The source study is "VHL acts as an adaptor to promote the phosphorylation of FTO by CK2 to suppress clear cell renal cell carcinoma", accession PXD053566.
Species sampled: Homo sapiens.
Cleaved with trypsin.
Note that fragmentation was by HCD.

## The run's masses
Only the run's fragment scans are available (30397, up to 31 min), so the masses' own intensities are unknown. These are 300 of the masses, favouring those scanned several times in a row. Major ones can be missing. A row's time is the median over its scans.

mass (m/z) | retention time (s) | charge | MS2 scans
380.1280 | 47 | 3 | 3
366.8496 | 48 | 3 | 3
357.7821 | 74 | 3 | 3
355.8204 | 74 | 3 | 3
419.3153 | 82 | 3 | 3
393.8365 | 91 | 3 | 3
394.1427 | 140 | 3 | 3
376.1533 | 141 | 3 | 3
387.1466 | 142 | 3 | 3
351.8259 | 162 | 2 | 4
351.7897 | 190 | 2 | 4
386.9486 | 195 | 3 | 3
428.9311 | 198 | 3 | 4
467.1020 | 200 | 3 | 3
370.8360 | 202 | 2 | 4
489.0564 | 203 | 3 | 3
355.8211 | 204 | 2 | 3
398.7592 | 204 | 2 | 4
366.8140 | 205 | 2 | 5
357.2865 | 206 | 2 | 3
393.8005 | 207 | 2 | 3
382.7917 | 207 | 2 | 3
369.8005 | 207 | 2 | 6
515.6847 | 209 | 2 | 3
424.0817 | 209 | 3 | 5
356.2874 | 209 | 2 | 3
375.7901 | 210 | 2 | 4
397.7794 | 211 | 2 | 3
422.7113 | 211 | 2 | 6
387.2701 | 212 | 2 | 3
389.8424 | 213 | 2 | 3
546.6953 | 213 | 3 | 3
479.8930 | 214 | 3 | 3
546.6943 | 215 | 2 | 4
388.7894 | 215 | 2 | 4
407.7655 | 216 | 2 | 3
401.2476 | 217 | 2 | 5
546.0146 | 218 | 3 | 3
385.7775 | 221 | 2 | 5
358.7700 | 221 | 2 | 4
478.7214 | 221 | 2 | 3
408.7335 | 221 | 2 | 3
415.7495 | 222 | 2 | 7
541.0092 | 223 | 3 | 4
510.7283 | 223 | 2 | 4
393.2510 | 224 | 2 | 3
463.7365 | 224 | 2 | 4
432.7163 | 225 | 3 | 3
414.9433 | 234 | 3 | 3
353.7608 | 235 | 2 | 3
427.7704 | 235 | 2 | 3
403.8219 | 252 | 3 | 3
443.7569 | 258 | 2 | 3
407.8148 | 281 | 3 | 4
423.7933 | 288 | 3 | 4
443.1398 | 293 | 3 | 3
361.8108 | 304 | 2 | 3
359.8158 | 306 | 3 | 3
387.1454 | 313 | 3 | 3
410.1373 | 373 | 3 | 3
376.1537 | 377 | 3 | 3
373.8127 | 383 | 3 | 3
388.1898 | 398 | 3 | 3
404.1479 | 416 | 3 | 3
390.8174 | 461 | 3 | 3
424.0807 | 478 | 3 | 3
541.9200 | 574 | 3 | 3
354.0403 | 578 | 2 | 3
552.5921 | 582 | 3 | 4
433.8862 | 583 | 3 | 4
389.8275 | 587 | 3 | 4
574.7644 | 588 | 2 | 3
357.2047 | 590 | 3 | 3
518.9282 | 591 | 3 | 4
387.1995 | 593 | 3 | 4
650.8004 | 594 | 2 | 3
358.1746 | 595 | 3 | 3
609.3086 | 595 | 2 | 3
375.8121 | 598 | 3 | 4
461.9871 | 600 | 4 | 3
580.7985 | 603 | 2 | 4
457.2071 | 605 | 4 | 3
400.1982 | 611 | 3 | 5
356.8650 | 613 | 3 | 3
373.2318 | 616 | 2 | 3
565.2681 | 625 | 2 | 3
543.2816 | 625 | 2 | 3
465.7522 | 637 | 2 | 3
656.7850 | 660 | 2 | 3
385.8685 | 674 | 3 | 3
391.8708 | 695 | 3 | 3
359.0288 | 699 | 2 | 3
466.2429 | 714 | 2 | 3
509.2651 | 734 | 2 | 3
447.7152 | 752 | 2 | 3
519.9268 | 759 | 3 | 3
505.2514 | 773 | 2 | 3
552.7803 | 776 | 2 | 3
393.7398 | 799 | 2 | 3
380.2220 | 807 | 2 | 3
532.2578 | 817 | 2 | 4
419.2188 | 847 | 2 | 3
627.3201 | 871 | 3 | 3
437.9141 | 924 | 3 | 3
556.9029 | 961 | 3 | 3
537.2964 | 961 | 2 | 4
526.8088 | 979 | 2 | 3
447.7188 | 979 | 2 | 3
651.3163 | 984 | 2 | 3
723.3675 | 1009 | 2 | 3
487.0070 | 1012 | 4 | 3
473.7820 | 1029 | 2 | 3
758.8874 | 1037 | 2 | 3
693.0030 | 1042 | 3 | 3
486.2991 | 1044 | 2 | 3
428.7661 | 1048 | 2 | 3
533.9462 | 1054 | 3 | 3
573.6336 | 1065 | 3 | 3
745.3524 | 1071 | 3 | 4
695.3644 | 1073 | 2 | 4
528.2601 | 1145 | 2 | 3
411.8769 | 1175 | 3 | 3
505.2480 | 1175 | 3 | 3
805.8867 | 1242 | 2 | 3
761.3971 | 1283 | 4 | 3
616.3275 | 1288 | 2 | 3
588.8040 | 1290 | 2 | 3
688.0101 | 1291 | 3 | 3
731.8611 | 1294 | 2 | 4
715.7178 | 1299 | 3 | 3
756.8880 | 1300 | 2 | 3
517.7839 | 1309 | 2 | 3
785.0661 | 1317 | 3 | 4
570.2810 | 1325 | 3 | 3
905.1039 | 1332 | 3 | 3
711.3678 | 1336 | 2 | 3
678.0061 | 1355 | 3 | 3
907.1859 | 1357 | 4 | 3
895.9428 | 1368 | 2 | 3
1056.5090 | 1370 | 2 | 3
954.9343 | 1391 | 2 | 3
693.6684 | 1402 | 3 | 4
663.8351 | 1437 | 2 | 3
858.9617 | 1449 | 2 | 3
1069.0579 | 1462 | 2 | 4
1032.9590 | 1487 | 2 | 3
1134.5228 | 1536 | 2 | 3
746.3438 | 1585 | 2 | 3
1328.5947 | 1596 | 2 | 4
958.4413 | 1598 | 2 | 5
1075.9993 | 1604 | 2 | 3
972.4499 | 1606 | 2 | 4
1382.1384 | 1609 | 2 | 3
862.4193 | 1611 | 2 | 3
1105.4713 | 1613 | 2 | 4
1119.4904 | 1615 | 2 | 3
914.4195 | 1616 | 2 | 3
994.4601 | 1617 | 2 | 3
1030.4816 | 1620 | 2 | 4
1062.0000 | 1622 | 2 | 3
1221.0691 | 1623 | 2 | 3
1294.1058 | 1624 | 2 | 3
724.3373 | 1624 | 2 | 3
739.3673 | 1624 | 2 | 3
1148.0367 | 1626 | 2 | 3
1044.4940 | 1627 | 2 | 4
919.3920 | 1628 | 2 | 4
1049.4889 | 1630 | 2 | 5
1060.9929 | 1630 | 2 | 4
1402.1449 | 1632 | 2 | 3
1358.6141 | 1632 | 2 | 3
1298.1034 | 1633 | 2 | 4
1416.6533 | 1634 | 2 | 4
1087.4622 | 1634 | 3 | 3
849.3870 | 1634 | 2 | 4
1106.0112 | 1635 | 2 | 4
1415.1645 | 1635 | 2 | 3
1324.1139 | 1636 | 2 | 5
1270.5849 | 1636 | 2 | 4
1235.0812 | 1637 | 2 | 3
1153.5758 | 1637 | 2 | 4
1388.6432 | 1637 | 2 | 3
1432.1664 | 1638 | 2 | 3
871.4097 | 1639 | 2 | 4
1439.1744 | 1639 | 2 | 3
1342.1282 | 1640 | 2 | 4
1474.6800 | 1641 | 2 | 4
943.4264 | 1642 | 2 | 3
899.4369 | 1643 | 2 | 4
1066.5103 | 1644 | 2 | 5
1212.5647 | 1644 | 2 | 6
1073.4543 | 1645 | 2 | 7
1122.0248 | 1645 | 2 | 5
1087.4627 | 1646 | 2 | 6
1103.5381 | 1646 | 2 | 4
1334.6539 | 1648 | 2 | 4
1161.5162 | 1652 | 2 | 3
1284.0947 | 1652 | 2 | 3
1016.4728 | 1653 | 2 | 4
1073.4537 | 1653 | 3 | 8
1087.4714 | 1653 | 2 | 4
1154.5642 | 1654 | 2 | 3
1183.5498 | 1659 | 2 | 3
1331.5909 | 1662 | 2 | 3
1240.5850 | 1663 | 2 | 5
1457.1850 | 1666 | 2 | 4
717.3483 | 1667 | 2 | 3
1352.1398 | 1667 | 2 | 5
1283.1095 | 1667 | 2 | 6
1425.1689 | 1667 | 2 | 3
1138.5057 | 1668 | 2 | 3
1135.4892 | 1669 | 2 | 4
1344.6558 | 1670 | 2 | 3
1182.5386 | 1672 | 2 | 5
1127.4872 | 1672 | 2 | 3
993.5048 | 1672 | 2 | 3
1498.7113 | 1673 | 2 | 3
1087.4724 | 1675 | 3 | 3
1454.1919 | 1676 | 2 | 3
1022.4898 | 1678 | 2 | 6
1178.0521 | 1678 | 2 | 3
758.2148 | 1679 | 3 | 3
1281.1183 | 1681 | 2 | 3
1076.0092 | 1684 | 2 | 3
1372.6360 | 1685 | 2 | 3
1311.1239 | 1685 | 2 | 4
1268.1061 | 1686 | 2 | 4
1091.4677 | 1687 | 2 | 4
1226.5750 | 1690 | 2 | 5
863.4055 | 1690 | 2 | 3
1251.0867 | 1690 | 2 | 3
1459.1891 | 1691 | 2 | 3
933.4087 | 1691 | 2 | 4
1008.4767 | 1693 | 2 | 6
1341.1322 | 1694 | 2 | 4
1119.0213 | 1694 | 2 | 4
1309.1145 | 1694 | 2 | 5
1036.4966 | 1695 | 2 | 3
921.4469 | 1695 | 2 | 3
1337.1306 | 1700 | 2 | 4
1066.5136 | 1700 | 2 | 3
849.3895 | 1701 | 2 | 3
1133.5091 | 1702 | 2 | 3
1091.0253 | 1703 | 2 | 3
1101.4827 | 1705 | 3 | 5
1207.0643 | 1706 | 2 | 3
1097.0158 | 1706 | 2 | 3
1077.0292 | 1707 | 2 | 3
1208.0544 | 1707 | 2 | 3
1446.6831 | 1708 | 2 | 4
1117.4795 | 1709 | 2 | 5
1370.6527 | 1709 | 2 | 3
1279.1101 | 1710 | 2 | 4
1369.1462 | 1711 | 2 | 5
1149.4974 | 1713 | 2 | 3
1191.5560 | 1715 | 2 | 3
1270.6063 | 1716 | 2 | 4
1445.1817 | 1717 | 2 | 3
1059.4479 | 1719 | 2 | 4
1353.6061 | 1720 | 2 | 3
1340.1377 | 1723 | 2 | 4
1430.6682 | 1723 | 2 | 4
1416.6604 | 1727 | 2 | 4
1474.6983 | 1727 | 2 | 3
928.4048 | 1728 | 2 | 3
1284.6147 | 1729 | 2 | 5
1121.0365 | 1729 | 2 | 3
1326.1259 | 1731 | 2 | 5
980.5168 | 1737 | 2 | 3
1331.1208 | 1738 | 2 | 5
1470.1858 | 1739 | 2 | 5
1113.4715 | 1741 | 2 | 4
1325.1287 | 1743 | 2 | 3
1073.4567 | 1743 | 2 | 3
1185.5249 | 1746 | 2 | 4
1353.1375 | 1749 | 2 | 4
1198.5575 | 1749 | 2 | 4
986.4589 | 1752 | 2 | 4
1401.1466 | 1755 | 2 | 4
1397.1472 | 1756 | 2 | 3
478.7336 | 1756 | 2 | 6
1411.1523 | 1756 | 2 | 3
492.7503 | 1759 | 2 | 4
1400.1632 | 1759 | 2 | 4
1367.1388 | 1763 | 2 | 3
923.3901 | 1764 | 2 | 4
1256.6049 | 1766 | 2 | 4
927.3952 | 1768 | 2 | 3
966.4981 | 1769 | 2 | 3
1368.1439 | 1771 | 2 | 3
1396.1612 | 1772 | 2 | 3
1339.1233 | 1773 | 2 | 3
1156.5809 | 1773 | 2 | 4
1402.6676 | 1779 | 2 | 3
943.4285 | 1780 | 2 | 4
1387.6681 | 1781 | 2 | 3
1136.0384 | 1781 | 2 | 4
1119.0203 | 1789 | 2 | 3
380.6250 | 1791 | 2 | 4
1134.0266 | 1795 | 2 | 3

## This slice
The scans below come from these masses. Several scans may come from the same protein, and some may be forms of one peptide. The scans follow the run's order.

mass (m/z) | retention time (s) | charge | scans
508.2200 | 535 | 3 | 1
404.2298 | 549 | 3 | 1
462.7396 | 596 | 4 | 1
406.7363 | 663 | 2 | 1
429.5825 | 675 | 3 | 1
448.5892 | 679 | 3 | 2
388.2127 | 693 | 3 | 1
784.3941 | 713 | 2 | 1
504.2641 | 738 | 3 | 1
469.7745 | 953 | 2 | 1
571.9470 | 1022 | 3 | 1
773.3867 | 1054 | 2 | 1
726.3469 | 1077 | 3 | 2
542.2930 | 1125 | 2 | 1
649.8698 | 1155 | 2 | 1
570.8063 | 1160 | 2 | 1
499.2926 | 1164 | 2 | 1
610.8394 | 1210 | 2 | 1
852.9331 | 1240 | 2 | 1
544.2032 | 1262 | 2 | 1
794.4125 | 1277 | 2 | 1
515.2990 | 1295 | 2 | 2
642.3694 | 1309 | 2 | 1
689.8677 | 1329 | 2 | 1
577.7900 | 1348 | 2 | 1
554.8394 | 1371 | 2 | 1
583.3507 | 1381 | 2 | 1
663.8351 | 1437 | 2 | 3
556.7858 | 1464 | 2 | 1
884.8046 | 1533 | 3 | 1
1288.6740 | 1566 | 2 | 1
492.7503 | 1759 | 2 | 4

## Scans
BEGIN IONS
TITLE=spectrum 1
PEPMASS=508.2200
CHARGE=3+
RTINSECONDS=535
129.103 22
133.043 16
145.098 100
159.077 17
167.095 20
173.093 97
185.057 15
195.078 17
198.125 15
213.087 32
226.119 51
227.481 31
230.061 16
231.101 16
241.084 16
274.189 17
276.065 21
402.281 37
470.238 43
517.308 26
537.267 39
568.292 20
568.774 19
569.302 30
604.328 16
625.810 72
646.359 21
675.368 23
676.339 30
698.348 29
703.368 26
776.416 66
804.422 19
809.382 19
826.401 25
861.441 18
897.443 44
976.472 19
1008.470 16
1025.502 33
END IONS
Identified fragments: y9++ at 537.267; y3 at 402.281; y4 at 517.308; y1-H2O at 129.103; b2 at 276.065; y5 at 646.359; y8 at 976.472; y7 at 804.422; a1 at 133.043
Sequence: C(+57.02)DSSPD(+57.02)SAEDVRK (confidence 0.50); or C(+57.02)DSSPDSAE(+57.02)DVRK (confidence 0.20)
Too few site-determining ions to place the modification firmly.

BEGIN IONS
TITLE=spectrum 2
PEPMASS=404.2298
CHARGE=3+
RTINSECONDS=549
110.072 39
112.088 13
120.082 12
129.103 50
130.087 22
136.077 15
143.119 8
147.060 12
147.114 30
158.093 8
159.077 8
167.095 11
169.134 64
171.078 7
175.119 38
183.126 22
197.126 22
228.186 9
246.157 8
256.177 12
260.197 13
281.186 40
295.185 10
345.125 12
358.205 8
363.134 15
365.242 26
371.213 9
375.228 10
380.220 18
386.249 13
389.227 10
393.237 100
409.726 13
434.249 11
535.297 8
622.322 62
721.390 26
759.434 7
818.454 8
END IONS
Identified fragments: b3 at 393.237; y5 at 622.322; y1-H2O at 129.103; imm. H at 110.072; y1 at 147.114; y6 at 721.390; a3 at 365.242; y1-NH3 at 130.087; b3++ at 197.126; b7-H2O++ at 380.220; y7++ at 409.726; imm. R-NH3 at 112.088; b2 at 256.177; b2-NH3++ at 120.082; y3 at 434.249; b5++ at 295.185; b7++ at 389.227; b3-H2O at 375.228; a2 at 228.186; y7 at 818.454; y4 at 535.297; b7-H2O at 759.434
Sequence: RVHPVSTM(+57.02)VK (confidence 0.70)

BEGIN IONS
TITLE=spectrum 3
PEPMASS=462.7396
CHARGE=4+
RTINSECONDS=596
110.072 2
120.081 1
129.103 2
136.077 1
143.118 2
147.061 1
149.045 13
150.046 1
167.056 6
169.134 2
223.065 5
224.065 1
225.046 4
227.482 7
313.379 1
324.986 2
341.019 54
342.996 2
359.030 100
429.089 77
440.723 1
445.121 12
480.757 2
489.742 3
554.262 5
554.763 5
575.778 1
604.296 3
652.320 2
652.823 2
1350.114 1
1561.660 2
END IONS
Identified fragments: none
Sequence: none found

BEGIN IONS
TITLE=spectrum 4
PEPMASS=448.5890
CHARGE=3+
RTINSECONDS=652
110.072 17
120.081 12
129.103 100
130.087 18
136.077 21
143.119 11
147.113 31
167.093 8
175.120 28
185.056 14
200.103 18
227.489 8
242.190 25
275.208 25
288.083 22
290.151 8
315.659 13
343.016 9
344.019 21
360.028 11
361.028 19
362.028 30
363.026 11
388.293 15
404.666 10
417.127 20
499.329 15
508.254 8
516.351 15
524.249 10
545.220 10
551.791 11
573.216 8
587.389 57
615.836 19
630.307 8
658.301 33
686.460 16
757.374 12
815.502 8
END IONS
Identified fragments: y1-H2O at 129.103; y5 at 587.389; b5 at 658.301; y1 at 147.113; y2 at 275.208; b2 at 242.190; internal DD(+57.02)E at 417.127; y10++ at 615.836; y1-NH3 at 130.087; y6 at 686.460; y3 at 388.293; y4-NH3 at 499.329; y4 at 516.351; b6 at 757.374; y9++ at 551.791; internal KDD(+57.02)E at 545.220; a5 at 630.307; y7 at 815.502
Sequence: LKDD(+57.02)EVAQLKK (confidence 0.35); or LKD(+57.02)DEVAQLKK (confidence 0.35)
Too few site-determining ions to place the modification firmly.

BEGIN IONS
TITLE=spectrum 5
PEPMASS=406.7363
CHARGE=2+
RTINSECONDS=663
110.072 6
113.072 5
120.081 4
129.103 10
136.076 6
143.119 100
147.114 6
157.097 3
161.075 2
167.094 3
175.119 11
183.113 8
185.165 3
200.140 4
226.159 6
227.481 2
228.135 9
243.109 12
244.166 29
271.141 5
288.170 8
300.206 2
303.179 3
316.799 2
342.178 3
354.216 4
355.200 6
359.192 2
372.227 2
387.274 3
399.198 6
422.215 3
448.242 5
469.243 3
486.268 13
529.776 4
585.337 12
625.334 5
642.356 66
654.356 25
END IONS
Identified fragments: a1 at 143.119; y6 at 642.356; y2 at 244.166; y4 at 486.268; y5 at 585.337; internal NQ at 243.109; y1-H2O at 129.103; b2 at 228.135; y3-NH3 at 355.200; y1 at 147.114; internal GVNQ at 399.198; y6-NH3 at 625.334; internal GVN at 271.141; y3-H2O at 354.216; a2 at 200.140; y4-NH3 at 469.243; internal VNQ at 342.178; internal GV at 157.097; y3 at 372.227
Sequence: (+57.02)-IGVNQPK (confidence 0.85)

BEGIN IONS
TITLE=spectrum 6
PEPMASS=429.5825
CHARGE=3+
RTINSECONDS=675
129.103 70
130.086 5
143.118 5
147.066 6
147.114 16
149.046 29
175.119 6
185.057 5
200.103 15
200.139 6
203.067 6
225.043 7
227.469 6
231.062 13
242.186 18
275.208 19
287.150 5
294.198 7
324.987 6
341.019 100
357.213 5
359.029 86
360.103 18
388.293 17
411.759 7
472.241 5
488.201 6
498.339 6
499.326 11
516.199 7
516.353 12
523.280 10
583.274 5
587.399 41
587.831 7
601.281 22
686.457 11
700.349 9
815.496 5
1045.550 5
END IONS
Identified fragments: y1-H2O at 129.103; b5 at 601.281; y2 at 275.208; b2 at 242.186; internal DDE at 360.103; y3 at 388.293; y1 at 147.114; y4 at 516.353; y4-NH3 at 499.326; y6 at 686.457; y9++ at 523.280; b6 at 700.349; y5++ at 294.198; internal KDDE at 488.201; y4-H2O at 498.339; y9 at 1045.550; b4 at 472.241; y1-NH3 at 130.086; y7 at 815.496; b3 at 357.213; b5-H2O at 583.274
Sequence: LKDDEVAQLKK (confidence 0.99)

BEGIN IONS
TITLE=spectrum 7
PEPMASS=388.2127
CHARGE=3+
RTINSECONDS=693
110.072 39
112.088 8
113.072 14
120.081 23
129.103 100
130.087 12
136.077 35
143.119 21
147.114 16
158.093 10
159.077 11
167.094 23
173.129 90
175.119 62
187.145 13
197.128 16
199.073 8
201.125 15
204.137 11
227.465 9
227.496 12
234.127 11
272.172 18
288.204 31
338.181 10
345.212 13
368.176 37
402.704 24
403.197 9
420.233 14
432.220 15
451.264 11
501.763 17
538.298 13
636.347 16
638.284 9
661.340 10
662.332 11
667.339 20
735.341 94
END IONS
Identified fragments: y5 at 735.341; a2 at 173.129; y1 at 175.119; y5++ at 368.176; imm. Y at 136.077; y6++ at 432.220; b2 at 201.125; y8++ at 538.298; y1-NH3 at 158.093; y2 at 338.181; y4 at 638.284; imm. R-NH3 at 112.088
Sequence: SLVKPE(+57.02)NYR (confidence 0.75)

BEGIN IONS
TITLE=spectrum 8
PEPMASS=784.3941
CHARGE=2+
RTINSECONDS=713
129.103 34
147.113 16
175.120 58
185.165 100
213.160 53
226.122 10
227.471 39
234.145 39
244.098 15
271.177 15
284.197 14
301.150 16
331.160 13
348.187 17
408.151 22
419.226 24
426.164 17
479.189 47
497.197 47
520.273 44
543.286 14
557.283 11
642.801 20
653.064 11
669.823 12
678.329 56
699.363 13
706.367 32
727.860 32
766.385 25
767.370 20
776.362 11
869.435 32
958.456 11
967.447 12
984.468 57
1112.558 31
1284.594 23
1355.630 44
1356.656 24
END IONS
Identified fragments: a2 at 185.165; y9 at 984.468; y12++ at 678.329; b2 at 213.160; y5 at 520.273; y12 at 1355.630; y2 at 234.145; y1-H2O at 129.103; y8 at 869.435; y7 at 706.367; y13++ at 727.860; y10 at 1112.558; y4 at 419.226; y11 at 1284.594; y11++ at 642.801; y3 at 348.187; internal D(+57.02)K at 301.150; y1 at 147.113; b3 at 284.197; b6 at 699.363; y3-NH3 at 331.160; y9-NH3 at 967.447
Sequence: IVAD(+57.02)KDYSVTANSK (confidence 0.90)

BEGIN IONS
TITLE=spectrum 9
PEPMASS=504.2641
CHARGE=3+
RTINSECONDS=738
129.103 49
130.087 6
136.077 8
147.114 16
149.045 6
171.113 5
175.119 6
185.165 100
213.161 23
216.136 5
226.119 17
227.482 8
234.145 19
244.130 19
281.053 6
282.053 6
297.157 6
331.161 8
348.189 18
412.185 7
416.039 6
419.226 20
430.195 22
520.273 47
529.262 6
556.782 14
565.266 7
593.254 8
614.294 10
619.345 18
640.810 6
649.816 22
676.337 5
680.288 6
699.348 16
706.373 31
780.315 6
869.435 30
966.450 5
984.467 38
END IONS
Compared with scan 8, this peptide measures about 57.00 Da lighter. The peaks in common include that scan's y1, y2, y3, y4, y5, y7, y8 and y9. Shifted by that mass, divided by the ion's charge: that scan's y11++ to 614.294, y12++ to 649.816, y13++ to 699.348.
Identified fragments: a2 at 185.165; y1-H2O at 129.103; y5 at 520.273; y9 at 984.467; y7 at 706.373; y8 at 869.435; b2 at 213.161; y12++ at 649.816; internal ADKD at 430.195; y4 at 419.226; internal DK at 244.130; y2 at 234.145; y3 at 348.189; y6 at 619.345; y13++ at 699.348; y1 at 147.114; y10++ at 556.782; y11++ at 614.294; y3-NH3 at 331.161; imm. Y at 136.077; y12-H2O++ at 640.810; y1-NH3 at 130.087; y9-H2O at 966.450; internal VA at 171.113; y2-H2O at 216.136
Sequence: IVADKDYSVTANSK (confidence 0.99)

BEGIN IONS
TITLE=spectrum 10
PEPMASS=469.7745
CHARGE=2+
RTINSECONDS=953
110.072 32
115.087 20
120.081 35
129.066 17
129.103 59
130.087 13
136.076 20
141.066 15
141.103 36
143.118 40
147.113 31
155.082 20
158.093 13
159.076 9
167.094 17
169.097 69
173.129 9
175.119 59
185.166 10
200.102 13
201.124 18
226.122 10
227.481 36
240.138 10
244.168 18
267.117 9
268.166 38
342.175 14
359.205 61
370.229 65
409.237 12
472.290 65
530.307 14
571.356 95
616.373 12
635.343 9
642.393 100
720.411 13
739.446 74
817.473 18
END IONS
Identified fragments: y6 at 642.393; y5 at 571.356; y7 at 739.446; y7++ at 370.229; y1-H2O at 129.103; y1 at 147.113; b1 at 129.066; y1-NH3 at 130.087; b2 at 200.102
Sequence: (+57.02)-AAPAPKAQK (confidence 0.75)

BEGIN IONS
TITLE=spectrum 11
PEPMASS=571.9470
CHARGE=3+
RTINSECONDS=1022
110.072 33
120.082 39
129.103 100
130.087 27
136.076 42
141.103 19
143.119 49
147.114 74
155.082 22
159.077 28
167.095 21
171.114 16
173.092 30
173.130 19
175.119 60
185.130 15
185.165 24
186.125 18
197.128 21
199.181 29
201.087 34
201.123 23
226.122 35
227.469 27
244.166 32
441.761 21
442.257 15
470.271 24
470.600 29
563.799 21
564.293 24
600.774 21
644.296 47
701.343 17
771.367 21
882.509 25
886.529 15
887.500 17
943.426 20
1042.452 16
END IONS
Identified fragments: y1-H2O at 129.103; y1 at 147.114; y12++ at 644.296; b2 at 201.087; imm. H at 110.072; a2 at 173.092; y1-NH3 at 130.087; y7 at 771.367; y11++ at 600.774
Sequence: EALLSSAVD(+57.02)HGSDEVK (confidence 0.35)

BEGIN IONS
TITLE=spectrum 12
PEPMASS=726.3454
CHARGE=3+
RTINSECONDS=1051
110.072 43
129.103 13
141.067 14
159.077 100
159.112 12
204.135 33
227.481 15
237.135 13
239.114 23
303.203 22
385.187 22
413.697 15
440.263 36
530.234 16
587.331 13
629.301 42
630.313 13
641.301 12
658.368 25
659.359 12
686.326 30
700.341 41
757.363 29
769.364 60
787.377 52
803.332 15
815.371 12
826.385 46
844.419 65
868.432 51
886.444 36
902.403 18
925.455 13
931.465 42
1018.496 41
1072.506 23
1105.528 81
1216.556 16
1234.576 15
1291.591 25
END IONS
Identified fragments: internal AS at 159.077; y11 at 1105.528; b8-H2O at 769.364; b8 at 787.377; b9-H2O at 868.432; imm. H at 110.072; b6 at 629.301; y9 at 931.465; y10 at 1018.496; b7 at 700.341; y4 at 440.263; b9 at 886.444; y2 at 204.135; y6 at 658.368; y12 at 1291.591; b10 at 1072.506; b2 at 239.114; y3 at 303.203; b8-H2O++ at 385.187; b5 at 530.234; internal AS-H2O at 141.067; y1-H2O at 129.103; internal HV at 237.135; y5 at 587.331
Sequence: HTFSGVASVE(+57.02)SSSGEAFHVGK (confidence 0.90)

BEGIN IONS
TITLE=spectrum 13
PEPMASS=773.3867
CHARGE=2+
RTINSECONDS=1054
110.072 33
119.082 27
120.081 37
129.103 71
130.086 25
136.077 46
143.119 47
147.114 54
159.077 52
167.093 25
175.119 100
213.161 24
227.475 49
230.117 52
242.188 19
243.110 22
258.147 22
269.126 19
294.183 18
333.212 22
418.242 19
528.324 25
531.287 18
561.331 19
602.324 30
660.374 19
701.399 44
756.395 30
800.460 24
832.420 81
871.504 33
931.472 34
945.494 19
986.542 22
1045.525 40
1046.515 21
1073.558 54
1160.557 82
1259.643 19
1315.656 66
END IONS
Identified fragments: y1 at 175.119; y10 at 1160.557; y7 at 832.420; b3 at 230.117; y9 at 1045.525; y8 at 931.472; internal TGV at 258.147; b4-H2O at 269.126; y4 at 418.242; y6 at 660.374; y11 at 1259.643
Sequence: AGTGVDNVD(+57.02)LEAATR (confidence 0.85)

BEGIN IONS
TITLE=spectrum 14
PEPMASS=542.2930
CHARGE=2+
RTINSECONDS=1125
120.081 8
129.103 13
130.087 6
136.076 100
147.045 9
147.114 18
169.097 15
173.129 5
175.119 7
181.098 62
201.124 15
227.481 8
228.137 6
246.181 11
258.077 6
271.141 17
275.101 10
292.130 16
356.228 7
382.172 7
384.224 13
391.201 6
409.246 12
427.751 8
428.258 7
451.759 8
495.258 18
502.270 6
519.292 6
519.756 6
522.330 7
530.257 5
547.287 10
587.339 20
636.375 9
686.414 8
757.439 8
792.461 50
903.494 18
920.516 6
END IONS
Identified fragments: imm. Y at 136.076; y7 at 792.461; y1 at 147.114; y8-NH3 at 903.494; internal GVN at 271.141; b2 at 292.130; internal GVNL at 384.224; y1-H2O at 129.103; y3 at 409.246; y2 at 246.181; b2-NH3 at 275.101; y5 at 636.375; y4 at 522.330; internal NLY at 391.201; y1-NH3 at 130.087; y8 at 920.516; internal NL at 228.137
Sequence: YQGVNLYVK (confidence 0.99)

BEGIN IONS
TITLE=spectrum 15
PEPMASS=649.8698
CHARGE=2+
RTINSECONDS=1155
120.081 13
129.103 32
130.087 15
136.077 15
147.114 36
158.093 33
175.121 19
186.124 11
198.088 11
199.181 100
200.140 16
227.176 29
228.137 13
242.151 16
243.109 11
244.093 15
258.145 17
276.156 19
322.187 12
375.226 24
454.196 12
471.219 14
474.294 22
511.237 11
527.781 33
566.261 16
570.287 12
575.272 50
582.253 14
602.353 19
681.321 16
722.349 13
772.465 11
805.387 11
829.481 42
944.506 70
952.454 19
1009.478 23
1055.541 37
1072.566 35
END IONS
Identified fragments: a2 at 199.181; y9 at 944.506; y8 at 829.481; y10-NH3 at 1055.541; y1 at 147.114; y10 at 1072.566; y10-H2O++ at 527.781; y1-H2O at 129.103; b2 at 227.176; y3 at 375.226; y4 at 474.294; y2 at 276.156; y5 at 602.353; y2-H2O at 258.145; internal LQ at 242.151; y1-NH3 at 130.087; internal QD at 244.093; y7 at 772.465
Sequence: ILQDGGLQVVEK (confidence 0.99)

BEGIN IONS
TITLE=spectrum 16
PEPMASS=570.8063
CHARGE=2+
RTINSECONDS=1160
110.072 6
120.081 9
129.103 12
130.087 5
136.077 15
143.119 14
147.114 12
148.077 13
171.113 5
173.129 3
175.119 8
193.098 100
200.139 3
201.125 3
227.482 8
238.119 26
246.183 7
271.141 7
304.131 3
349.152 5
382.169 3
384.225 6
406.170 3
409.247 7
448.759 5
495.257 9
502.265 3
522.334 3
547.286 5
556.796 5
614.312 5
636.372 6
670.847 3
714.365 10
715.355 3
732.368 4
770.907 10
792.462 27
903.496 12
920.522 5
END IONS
Relative to scan 14, the neutral mass is about 57.03 Da heavier. The peaks in common include that scan's y1, y2, y3, y4, y5, y7 and y8. Moved by the same mass: scan 14's b2 to 349.152.
Identified fragments: a1 at 193.098; y7 at 792.462; imm. Y at 136.077; y1 at 147.114; y8-NH3 at 903.496; y1-H2O at 129.103; b6-H2O at 714.365; internal GVN at 271.141; y3 at 409.247; y2 at 246.183; internal GVNL at 384.225; y5 at 636.372; b2 at 349.152; y8 at 920.522; y1-NH3 at 130.087; b6 at 732.368; y4 at 522.334; b3 at 406.170; b6-NH3 at 715.355
Sequence: (+57.02)-YQGVNLYVK (confidence 0.85)

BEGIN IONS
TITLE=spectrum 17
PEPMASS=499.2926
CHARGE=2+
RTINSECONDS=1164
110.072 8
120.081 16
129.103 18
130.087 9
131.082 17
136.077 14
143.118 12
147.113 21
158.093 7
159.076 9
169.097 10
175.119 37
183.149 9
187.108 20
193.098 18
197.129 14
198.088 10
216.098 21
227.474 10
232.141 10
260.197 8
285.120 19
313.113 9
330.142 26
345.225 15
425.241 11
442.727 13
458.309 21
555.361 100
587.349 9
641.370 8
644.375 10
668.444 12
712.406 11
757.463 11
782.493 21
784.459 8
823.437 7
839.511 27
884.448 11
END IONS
Identified fragments: y5 at 555.361; y1 at 175.119; y8 at 839.511; b3 at 330.142; b2 at 216.098; y4 at 458.309; y7 at 782.493; a1 at 131.082; y6 at 668.444; b2-H2O at 198.088; internal PA at 169.097; b1 at 159.076; b3-NH3 at 313.113; y1-NH3 at 158.093
Sequence: (+57.02)-TGNIPALVR (confidence 0.85)

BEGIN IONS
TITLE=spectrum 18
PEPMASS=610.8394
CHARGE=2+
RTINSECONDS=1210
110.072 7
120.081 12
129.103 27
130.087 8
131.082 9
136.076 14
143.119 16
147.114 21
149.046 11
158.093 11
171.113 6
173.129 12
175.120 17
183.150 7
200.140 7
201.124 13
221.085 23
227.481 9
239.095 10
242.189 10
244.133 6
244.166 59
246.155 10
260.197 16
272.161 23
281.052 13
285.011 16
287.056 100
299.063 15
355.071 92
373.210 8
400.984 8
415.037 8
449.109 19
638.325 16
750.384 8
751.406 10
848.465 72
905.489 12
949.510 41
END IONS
Identified fragments: y8 at 848.465; a2 at 244.166; y9 at 949.510; b2 at 272.161; y1 at 175.120; y6 at 638.325; imm. Y at 136.076; y1-NH3 at 158.093; y7 at 751.406; y2 at 246.155; a1 at 131.082; b3 at 373.210
Sequence: (+57.02)-TLTPISAAYAR (confidence 0.45)

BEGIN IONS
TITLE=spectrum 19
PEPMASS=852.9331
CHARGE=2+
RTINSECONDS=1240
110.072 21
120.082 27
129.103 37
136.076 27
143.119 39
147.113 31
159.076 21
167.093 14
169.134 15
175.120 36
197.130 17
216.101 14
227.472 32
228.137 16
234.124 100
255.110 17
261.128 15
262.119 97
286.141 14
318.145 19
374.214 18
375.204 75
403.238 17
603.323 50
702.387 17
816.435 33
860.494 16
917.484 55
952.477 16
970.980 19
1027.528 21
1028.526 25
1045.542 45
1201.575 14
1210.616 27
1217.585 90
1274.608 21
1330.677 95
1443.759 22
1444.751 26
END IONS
Identified fragments: a2 at 234.124; b2 at 262.119; y12 at 1330.677; y11 at 1217.585; b3 at 375.204; y9 at 917.484; y6 at 603.323; y10 at 1045.542; y1 at 175.120; y8 at 816.435; imm. F at 120.082; y13 isotope at 1444.751; y10-H2O isotope at 1028.526; y13 at 1443.759; y10-H2O at 1027.528; internal SA at 159.076; y3 at 374.214; y7 at 702.387; internal TN at 216.101; internal LD(+57.02) at 286.141
Sequence: NFILD(+57.02)QTNVSAAAQR (confidence 0.90)

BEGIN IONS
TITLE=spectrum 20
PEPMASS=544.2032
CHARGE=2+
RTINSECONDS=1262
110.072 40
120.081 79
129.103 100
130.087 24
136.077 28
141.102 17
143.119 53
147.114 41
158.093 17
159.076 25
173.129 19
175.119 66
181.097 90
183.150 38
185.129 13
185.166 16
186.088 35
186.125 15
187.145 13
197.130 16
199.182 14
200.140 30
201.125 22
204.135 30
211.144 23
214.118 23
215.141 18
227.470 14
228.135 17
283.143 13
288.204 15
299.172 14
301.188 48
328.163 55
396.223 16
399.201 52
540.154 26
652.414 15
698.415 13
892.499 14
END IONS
Identified fragments: none
Sequence: no peptide assigned

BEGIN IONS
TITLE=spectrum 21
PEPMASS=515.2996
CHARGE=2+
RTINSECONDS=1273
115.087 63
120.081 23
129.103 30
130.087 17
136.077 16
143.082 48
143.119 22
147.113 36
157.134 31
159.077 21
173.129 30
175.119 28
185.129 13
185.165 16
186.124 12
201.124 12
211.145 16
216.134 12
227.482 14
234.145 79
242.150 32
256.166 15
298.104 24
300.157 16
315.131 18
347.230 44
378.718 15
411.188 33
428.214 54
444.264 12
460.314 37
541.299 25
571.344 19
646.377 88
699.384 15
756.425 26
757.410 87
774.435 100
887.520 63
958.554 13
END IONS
Identified fragments: y6 at 774.435; y5 at 646.377; y6-NH3 at 757.410; y2 at 234.145; y7 at 887.520; a2 at 115.087; internal LQE(+57.02) at 428.214; b2 at 143.082; y3 at 347.230; y4 at 460.314; y1 at 147.113; internal LQ at 242.150; internal AL-CO at 157.134; internal LS-CO at 173.129; y1-H2O at 129.103; y6-H2O at 756.425; internal LQE(+57.02)L at 541.299; internal QE(+57.02) at 315.131; y1-NH3 at 130.087; internal E(+57.02)L at 300.157; y6-H2O++ at 378.718; b3 at 256.166; y8 at 958.554; internal AL at 185.129; internal LS at 201.124; y7++ at 444.264; y2-H2O at 216.134
Sequence: AALQE(+57.02)LLSK (confidence 0.90)

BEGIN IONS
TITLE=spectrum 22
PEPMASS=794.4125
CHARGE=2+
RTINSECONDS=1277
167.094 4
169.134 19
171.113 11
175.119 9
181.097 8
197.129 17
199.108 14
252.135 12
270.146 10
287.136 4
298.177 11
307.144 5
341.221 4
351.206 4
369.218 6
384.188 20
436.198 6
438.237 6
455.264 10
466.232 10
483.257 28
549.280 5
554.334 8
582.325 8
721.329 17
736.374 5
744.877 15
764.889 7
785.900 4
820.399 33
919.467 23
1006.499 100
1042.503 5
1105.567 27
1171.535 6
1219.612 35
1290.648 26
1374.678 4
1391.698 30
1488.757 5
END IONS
Identified fragments: y8 at 1006.499; y10 at 1219.612; y6 at 820.399; y12 at 1391.698; b5 at 483.257; y9 at 1105.567; y11 at 1290.648; y7 at 919.467; internal PTAN at 384.188; a2 at 169.134; y5 at 721.329; b2 at 197.129; y13++ at 744.877; internal PT at 199.108; internal PTA-H2O at 252.135; internal PT-CO at 171.113; b3 at 298.177; b5-NH3 at 466.232; internal PTA at 270.146; a5 at 455.264; y1 at 175.119; b6 at 582.325; a6 at 554.334; internal PT-H2O at 181.097; y3 at 436.198; y4 at 549.280; y13 at 1488.757; precursor-NH3++ at 785.900; b4-H2O at 351.206; y12-NH3 at 1374.678; internal TAN at 287.136
Sequence: VPTANVSVVD(+57.02)LTC(+57.02)R (confidence 0.90)

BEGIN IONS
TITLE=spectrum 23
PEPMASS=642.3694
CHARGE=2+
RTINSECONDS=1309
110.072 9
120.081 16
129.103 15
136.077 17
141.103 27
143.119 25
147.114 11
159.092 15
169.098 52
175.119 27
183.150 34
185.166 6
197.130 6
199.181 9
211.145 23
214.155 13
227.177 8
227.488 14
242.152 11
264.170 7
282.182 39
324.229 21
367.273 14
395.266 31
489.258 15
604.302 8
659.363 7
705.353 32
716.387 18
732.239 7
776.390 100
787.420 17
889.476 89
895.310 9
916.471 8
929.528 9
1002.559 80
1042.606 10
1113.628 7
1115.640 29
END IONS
Identified fragments: y7 at 776.390; y8 at 889.476; y9 at 1002.559; b2 at 169.098; b3 at 282.182; internal PI-CO at 183.150; y6 at 705.353; b4 at 395.266; y10 at 1115.640; a2 at 141.103; y1 at 175.119; internal PI at 211.145; internal PIL at 324.229; a4 at 367.273; internal IL-CO at 199.181; y5 at 604.302; internal IL at 227.177; b3-H2O at 264.170
Sequence: APILIATD(+57.02)VASR (confidence 0.70)

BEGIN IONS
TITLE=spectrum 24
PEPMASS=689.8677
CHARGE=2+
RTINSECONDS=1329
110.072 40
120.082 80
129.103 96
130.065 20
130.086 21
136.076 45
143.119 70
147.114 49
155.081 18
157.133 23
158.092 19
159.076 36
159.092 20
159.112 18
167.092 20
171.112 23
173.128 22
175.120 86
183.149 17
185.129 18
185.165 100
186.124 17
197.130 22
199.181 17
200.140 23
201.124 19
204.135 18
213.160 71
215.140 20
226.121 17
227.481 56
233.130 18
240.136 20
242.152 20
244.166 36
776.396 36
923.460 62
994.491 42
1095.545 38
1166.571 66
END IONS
Identified fragments: a2 at 185.165; y1 at 175.120; imm. F at 120.082; b2 at 213.160; internal LG-CO at 143.119; y11 at 1166.571; y8 at 923.460; y9 at 994.491; y10 at 1095.545; y7 at 776.396; internal LG at 171.112; internal LA-CO at 157.133; internal TL-H2O at 197.130; internal TL at 215.140; y1-NH3 at 158.092; internal LA at 185.129
Sequence: VLATAFD(+57.02)TTLGGR (confidence 0.65)

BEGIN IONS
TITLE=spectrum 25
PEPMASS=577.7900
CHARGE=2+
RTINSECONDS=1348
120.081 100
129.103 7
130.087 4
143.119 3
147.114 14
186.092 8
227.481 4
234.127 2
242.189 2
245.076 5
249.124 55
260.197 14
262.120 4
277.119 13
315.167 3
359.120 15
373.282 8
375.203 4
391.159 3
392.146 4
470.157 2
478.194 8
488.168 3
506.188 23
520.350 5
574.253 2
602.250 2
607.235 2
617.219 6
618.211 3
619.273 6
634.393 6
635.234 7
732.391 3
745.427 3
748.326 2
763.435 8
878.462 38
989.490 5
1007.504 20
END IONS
Identified fragments: imm. F at 120.081; a2 at 249.124; y7 at 878.462; internal DENF at 506.188; y8 at 1007.504; internal DEN at 359.120; y1 at 147.114; y2 at 260.197; b2 at 277.119; y3 at 373.282; y6 at 763.435; b5 at 635.234; y1-H2O at 129.103; b5-H2O at 617.219; y5 at 634.393; y4 at 520.350; y8-H2O at 989.490; internal ED at 245.076; y1-NH3 at 130.087; b3 at 392.146; internal NFI at 375.203; internal NF at 262.120; b5-NH3 at 618.211; y6-H2O at 745.427; a5 at 607.235
Sequence: FEDENFILK (confidence 0.99)

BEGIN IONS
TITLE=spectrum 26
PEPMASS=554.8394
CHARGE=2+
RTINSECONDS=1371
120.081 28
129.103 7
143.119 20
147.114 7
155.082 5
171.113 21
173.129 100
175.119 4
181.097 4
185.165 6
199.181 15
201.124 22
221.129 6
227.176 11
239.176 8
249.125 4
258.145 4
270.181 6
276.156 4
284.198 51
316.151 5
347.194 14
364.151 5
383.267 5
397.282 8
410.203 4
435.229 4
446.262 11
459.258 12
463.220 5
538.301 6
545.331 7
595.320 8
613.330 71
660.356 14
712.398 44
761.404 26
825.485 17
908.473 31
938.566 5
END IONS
Identified fragments: y7 at 613.330; b3 at 284.198; y8 at 712.398; b2 at 171.113; a2 at 143.119; y9 at 825.485; internal IL-CO at 199.181; y5 at 459.258; internal IL at 227.176; b4 at 397.282; y7-H2O at 595.320; y1 at 147.114; y1-H2O at 129.103; internal LVG at 270.181; y6-H2O at 538.301; internal GP at 155.082; internal LLVG at 383.267; y10 at 938.566; internal PPGTG at 410.203
Sequence: GILLVGPPGTGK (confidence 0.99)

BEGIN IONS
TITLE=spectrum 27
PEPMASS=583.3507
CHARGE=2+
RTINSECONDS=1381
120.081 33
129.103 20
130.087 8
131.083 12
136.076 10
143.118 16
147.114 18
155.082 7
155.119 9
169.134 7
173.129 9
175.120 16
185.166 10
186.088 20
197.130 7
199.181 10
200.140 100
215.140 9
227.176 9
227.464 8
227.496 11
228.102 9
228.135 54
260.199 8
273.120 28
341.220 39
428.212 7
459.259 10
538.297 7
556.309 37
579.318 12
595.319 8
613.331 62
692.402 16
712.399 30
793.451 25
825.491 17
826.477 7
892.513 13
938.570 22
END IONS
Against scan 26, the neutral mass is about 57.02 Da heavier. The peaks in common include that scan's y1, y5, y7, y8, y9 and y10. Shifted by that mass: scan 26's b2 to 228.135, b3 to 341.220.
Identified fragments: a2 at 200.140; y7 at 613.331; b2 at 228.135; b3 at 341.220; y6 at 556.309; y8 at 712.399; y10 at 938.570; y1-H2O at 129.103; y1 at 147.114; y9 at 825.491; y5 at 459.259; internal IL-CO at 199.181; internal IL at 227.176; y7-H2O at 595.319; y1-NH3 at 130.087; internal GP at 155.082; y6-H2O at 538.297
Sequence: (+57.02)-GILLVGPPGTGK (confidence 0.70)

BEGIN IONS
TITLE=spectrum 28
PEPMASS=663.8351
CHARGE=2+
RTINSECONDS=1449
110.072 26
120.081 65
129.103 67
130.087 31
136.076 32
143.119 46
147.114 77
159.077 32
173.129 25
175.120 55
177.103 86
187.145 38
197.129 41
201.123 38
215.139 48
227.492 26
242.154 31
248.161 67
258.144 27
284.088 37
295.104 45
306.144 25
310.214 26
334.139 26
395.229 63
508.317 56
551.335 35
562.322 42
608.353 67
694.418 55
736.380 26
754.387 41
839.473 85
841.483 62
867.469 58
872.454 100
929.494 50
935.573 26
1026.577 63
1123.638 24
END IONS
Identified fragments: y1 at 147.114; y2 at 248.161; y1-H2O at 129.103; imm. F at 120.081; y3 at 395.229; y9 at 1026.577; y7 at 841.483; y4 at 508.317; y6 at 694.418; b2-NH3 at 284.088; y1-NH3 at 130.087
Sequence: QD(+57.02)GQFSVLFTK (confidence 0.65); or (+57.02)-QDGQFSVLFTK (confidence 0.10)
Too few site-determining ions to place the modification firmly.

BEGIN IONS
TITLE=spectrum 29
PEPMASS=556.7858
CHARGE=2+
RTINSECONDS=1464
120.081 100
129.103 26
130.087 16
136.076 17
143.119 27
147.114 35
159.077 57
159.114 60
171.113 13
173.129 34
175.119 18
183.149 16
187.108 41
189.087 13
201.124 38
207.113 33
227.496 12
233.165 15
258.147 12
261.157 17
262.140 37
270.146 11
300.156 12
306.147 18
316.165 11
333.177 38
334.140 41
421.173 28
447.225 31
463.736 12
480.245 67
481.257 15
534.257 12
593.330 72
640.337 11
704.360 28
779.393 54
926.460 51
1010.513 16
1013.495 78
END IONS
Identified fragments: imm. F at 120.081; y8 at 1013.495; y5 at 593.330; y4 at 480.245; a2 at 159.114; y6 at 779.393; y7 at 926.460; internal FE(+57.02) at 334.140; b2 at 187.108; y3 at 333.177; y2 at 262.140; y1 at 147.114; internal FE(+57.02)L at 447.225; internal SFE(+57.02) at 421.173; y1-H2O at 129.103; internal FE(+57.02)-CO at 306.147; y1-NH3 at 130.087; internal SFE(+57.02)L at 534.257; internal E(+57.02)L at 300.156; y7++ at 463.736; b3-H2O at 316.165
Sequence: VSFE(+57.02)LFADK (confidence 0.75)

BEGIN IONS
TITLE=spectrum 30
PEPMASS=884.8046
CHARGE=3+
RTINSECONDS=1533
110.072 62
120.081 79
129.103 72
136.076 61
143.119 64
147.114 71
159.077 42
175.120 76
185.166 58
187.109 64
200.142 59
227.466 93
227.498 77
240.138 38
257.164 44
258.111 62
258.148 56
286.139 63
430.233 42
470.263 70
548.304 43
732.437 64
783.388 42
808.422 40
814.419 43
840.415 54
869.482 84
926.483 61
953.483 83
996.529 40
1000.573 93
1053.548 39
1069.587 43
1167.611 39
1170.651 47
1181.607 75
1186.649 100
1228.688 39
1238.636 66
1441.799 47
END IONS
Identified fragments: y8 at 869.482; b8 at 953.483; imm. F at 120.081; b10 at 1181.607; y1-H2O at 129.103; y1 at 147.114; b11 at 1238.636; y7 at 732.437; internal VEG at 286.139; imm. H at 110.072; a2 at 185.166; y2-NH3 at 258.148; b7 at 840.415; y11 at 1170.651; y2-H2O at 257.164; y10 at 1069.587; y5 at 548.304; y4-NH3 at 430.233; b6 at 783.388; b18++ at 996.529
Sequence: VIHD(+57.02)NFGIVEGLMTTVHAITATQK (confidence 0.15); or VIH(+57.02)DNFGIVEGLMTTVHAITATQK (confidence 0.15); or (+57.02)-VIHDNFGIVEGLMTTVHAITATQK (confidence 0.05)
Too few site-determining ions to place the modification firmly.

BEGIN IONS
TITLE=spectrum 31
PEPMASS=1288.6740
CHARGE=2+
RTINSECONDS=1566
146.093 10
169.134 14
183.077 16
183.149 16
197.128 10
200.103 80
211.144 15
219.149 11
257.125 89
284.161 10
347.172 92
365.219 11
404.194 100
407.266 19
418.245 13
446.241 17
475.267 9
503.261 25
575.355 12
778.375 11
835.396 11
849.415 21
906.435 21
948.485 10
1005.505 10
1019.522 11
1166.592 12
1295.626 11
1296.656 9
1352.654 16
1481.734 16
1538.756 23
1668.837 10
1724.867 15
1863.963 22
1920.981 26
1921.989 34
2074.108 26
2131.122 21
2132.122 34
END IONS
Identified fragments: b3 at 347.172; b2 at 200.103; y20 isotope at 2132.122; y18 isotope at 1921.989; y18 at 1920.981; y14 at 1538.756; y20 at 2131.122; y8 at 849.415; internal VPLP at 407.266; b4 at 446.241; y12 at 1352.654; b2-NH3 at 183.077; y16 at 1724.867; a4 at 418.245; y11 at 1166.592; y7 at 778.375; y10 at 1019.522; y9 at 948.485; internal PVS at 284.161
Sequence: AQFVPLPVSVSVE(+57.02)FAVAATDC(+57.02)IAK (confidence 0.70)

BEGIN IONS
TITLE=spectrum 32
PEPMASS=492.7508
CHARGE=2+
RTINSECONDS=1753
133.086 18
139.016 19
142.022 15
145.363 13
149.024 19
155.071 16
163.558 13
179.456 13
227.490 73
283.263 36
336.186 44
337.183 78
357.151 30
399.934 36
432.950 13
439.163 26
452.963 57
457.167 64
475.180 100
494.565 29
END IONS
Identified fragments: none
Sequence: none found

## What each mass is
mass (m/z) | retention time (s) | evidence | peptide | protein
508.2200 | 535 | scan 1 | C(+57.02)DSSPD(+57.02)SAEDVRK (only a guess) | AHSG of Bos taurus, a contaminant, if the peptide is right
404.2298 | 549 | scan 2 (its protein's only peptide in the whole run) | RVHPVSTM(+57.02)VK (uncertain) | LDHC, if the peptide is right (rests on one peptide)
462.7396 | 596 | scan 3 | no label | -
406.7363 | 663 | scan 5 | (+57.02)-IGVNQPK | CCT2
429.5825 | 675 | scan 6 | LKDDEVAQLKK | LDHB
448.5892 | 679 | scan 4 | LKDD(+57.02)EVAQLKK (only a guess) | LDHB, if the peptide is right
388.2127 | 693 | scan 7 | SLVKPE(+57.02)NYR (uncertain) | VHL, if the peptide is right
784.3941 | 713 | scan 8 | IVAD(+57.02)KDYSVTANSK | LDHB
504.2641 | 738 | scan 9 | IVADKDYSVTANSK | LDHB
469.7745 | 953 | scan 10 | (+57.02)-AAPAPKAQK (uncertain) | RPL14, if the peptide is right
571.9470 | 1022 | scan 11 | EALLSSAVD(+57.02)HGSDEVK (only a guess) | CCT2, if the peptide is right
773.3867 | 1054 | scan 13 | AGTGVDNVD(+57.02)LEAATR | PHGDH
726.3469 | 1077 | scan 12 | HTFSGVASVE(+57.02)SSSGEAFHVGK | AHSG of Bos taurus, a contaminant
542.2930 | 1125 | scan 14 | YQGVNLYVK | PABPC1 (or a close relative)
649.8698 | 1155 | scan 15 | ILQDGGLQVVEK | PHGDH
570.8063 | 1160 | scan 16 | (+57.02)-YQGVNLYVK | PABPC1 (or a close relative)
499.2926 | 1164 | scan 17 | (+57.02)-TGNIPALVR | CSE1L
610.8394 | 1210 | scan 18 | (+57.02)-TLTPISAAYAR (only a guess) | ATIC, if the peptide is right
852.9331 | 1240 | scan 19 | NFILD(+57.02)QTNVSAAAQR | HNRNPU
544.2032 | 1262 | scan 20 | no label | -
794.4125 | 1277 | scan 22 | VPTANVSVVD(+57.02)LTC(+57.02)R | GAPDH
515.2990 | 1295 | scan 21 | AALQE(+57.02)LLSK | RPS25
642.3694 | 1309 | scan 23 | APILIATD(+57.02)VASR (uncertain) | DDX5 (or a close relative), if the peptide is right
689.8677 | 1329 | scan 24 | VLATAFD(+57.02)TTLGGR (uncertain) | HSPA4, if the peptide is right
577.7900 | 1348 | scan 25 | FEDENFILK | PPIA
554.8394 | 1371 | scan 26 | GILLVGPPGTGK | -
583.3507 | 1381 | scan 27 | (+57.02)-GILLVGPPGTGK (uncertain) | -
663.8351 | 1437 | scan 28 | QD(+57.02)GQFSVLFTK (uncertain) | AHSG of Bos taurus, a contaminant, if the peptide is right
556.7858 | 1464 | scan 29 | VSFE(+57.02)LFADK (uncertain) | PPIA, if the peptide is right
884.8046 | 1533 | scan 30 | VIHD(+57.02)NFGIVEGLMTTVHAITATQK (only a guess) | GAPDH, if the peptide is right
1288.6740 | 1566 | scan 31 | AQFVPLPVSVSVE(+57.02)FAVAATDC(+57.02)IAK (uncertain) | AHSG of Bos taurus, a contaminant, if the peptide is right
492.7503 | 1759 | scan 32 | no label | -

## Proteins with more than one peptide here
- Scans 6, 8 and 9: 2 peptides of L-lactate dehydrogenase B chain (LDHB, P07195). These scans cover residues 78-91 and 309-319 of its 334 residues. Scan 4 may belong here too.
- Scans 13 and 15: 2 peptides of D-3-phosphoglycerate dehydrogenase (PHGDH, O43175). These scans cover residues 22-33 and 76-90 of its 533 residues.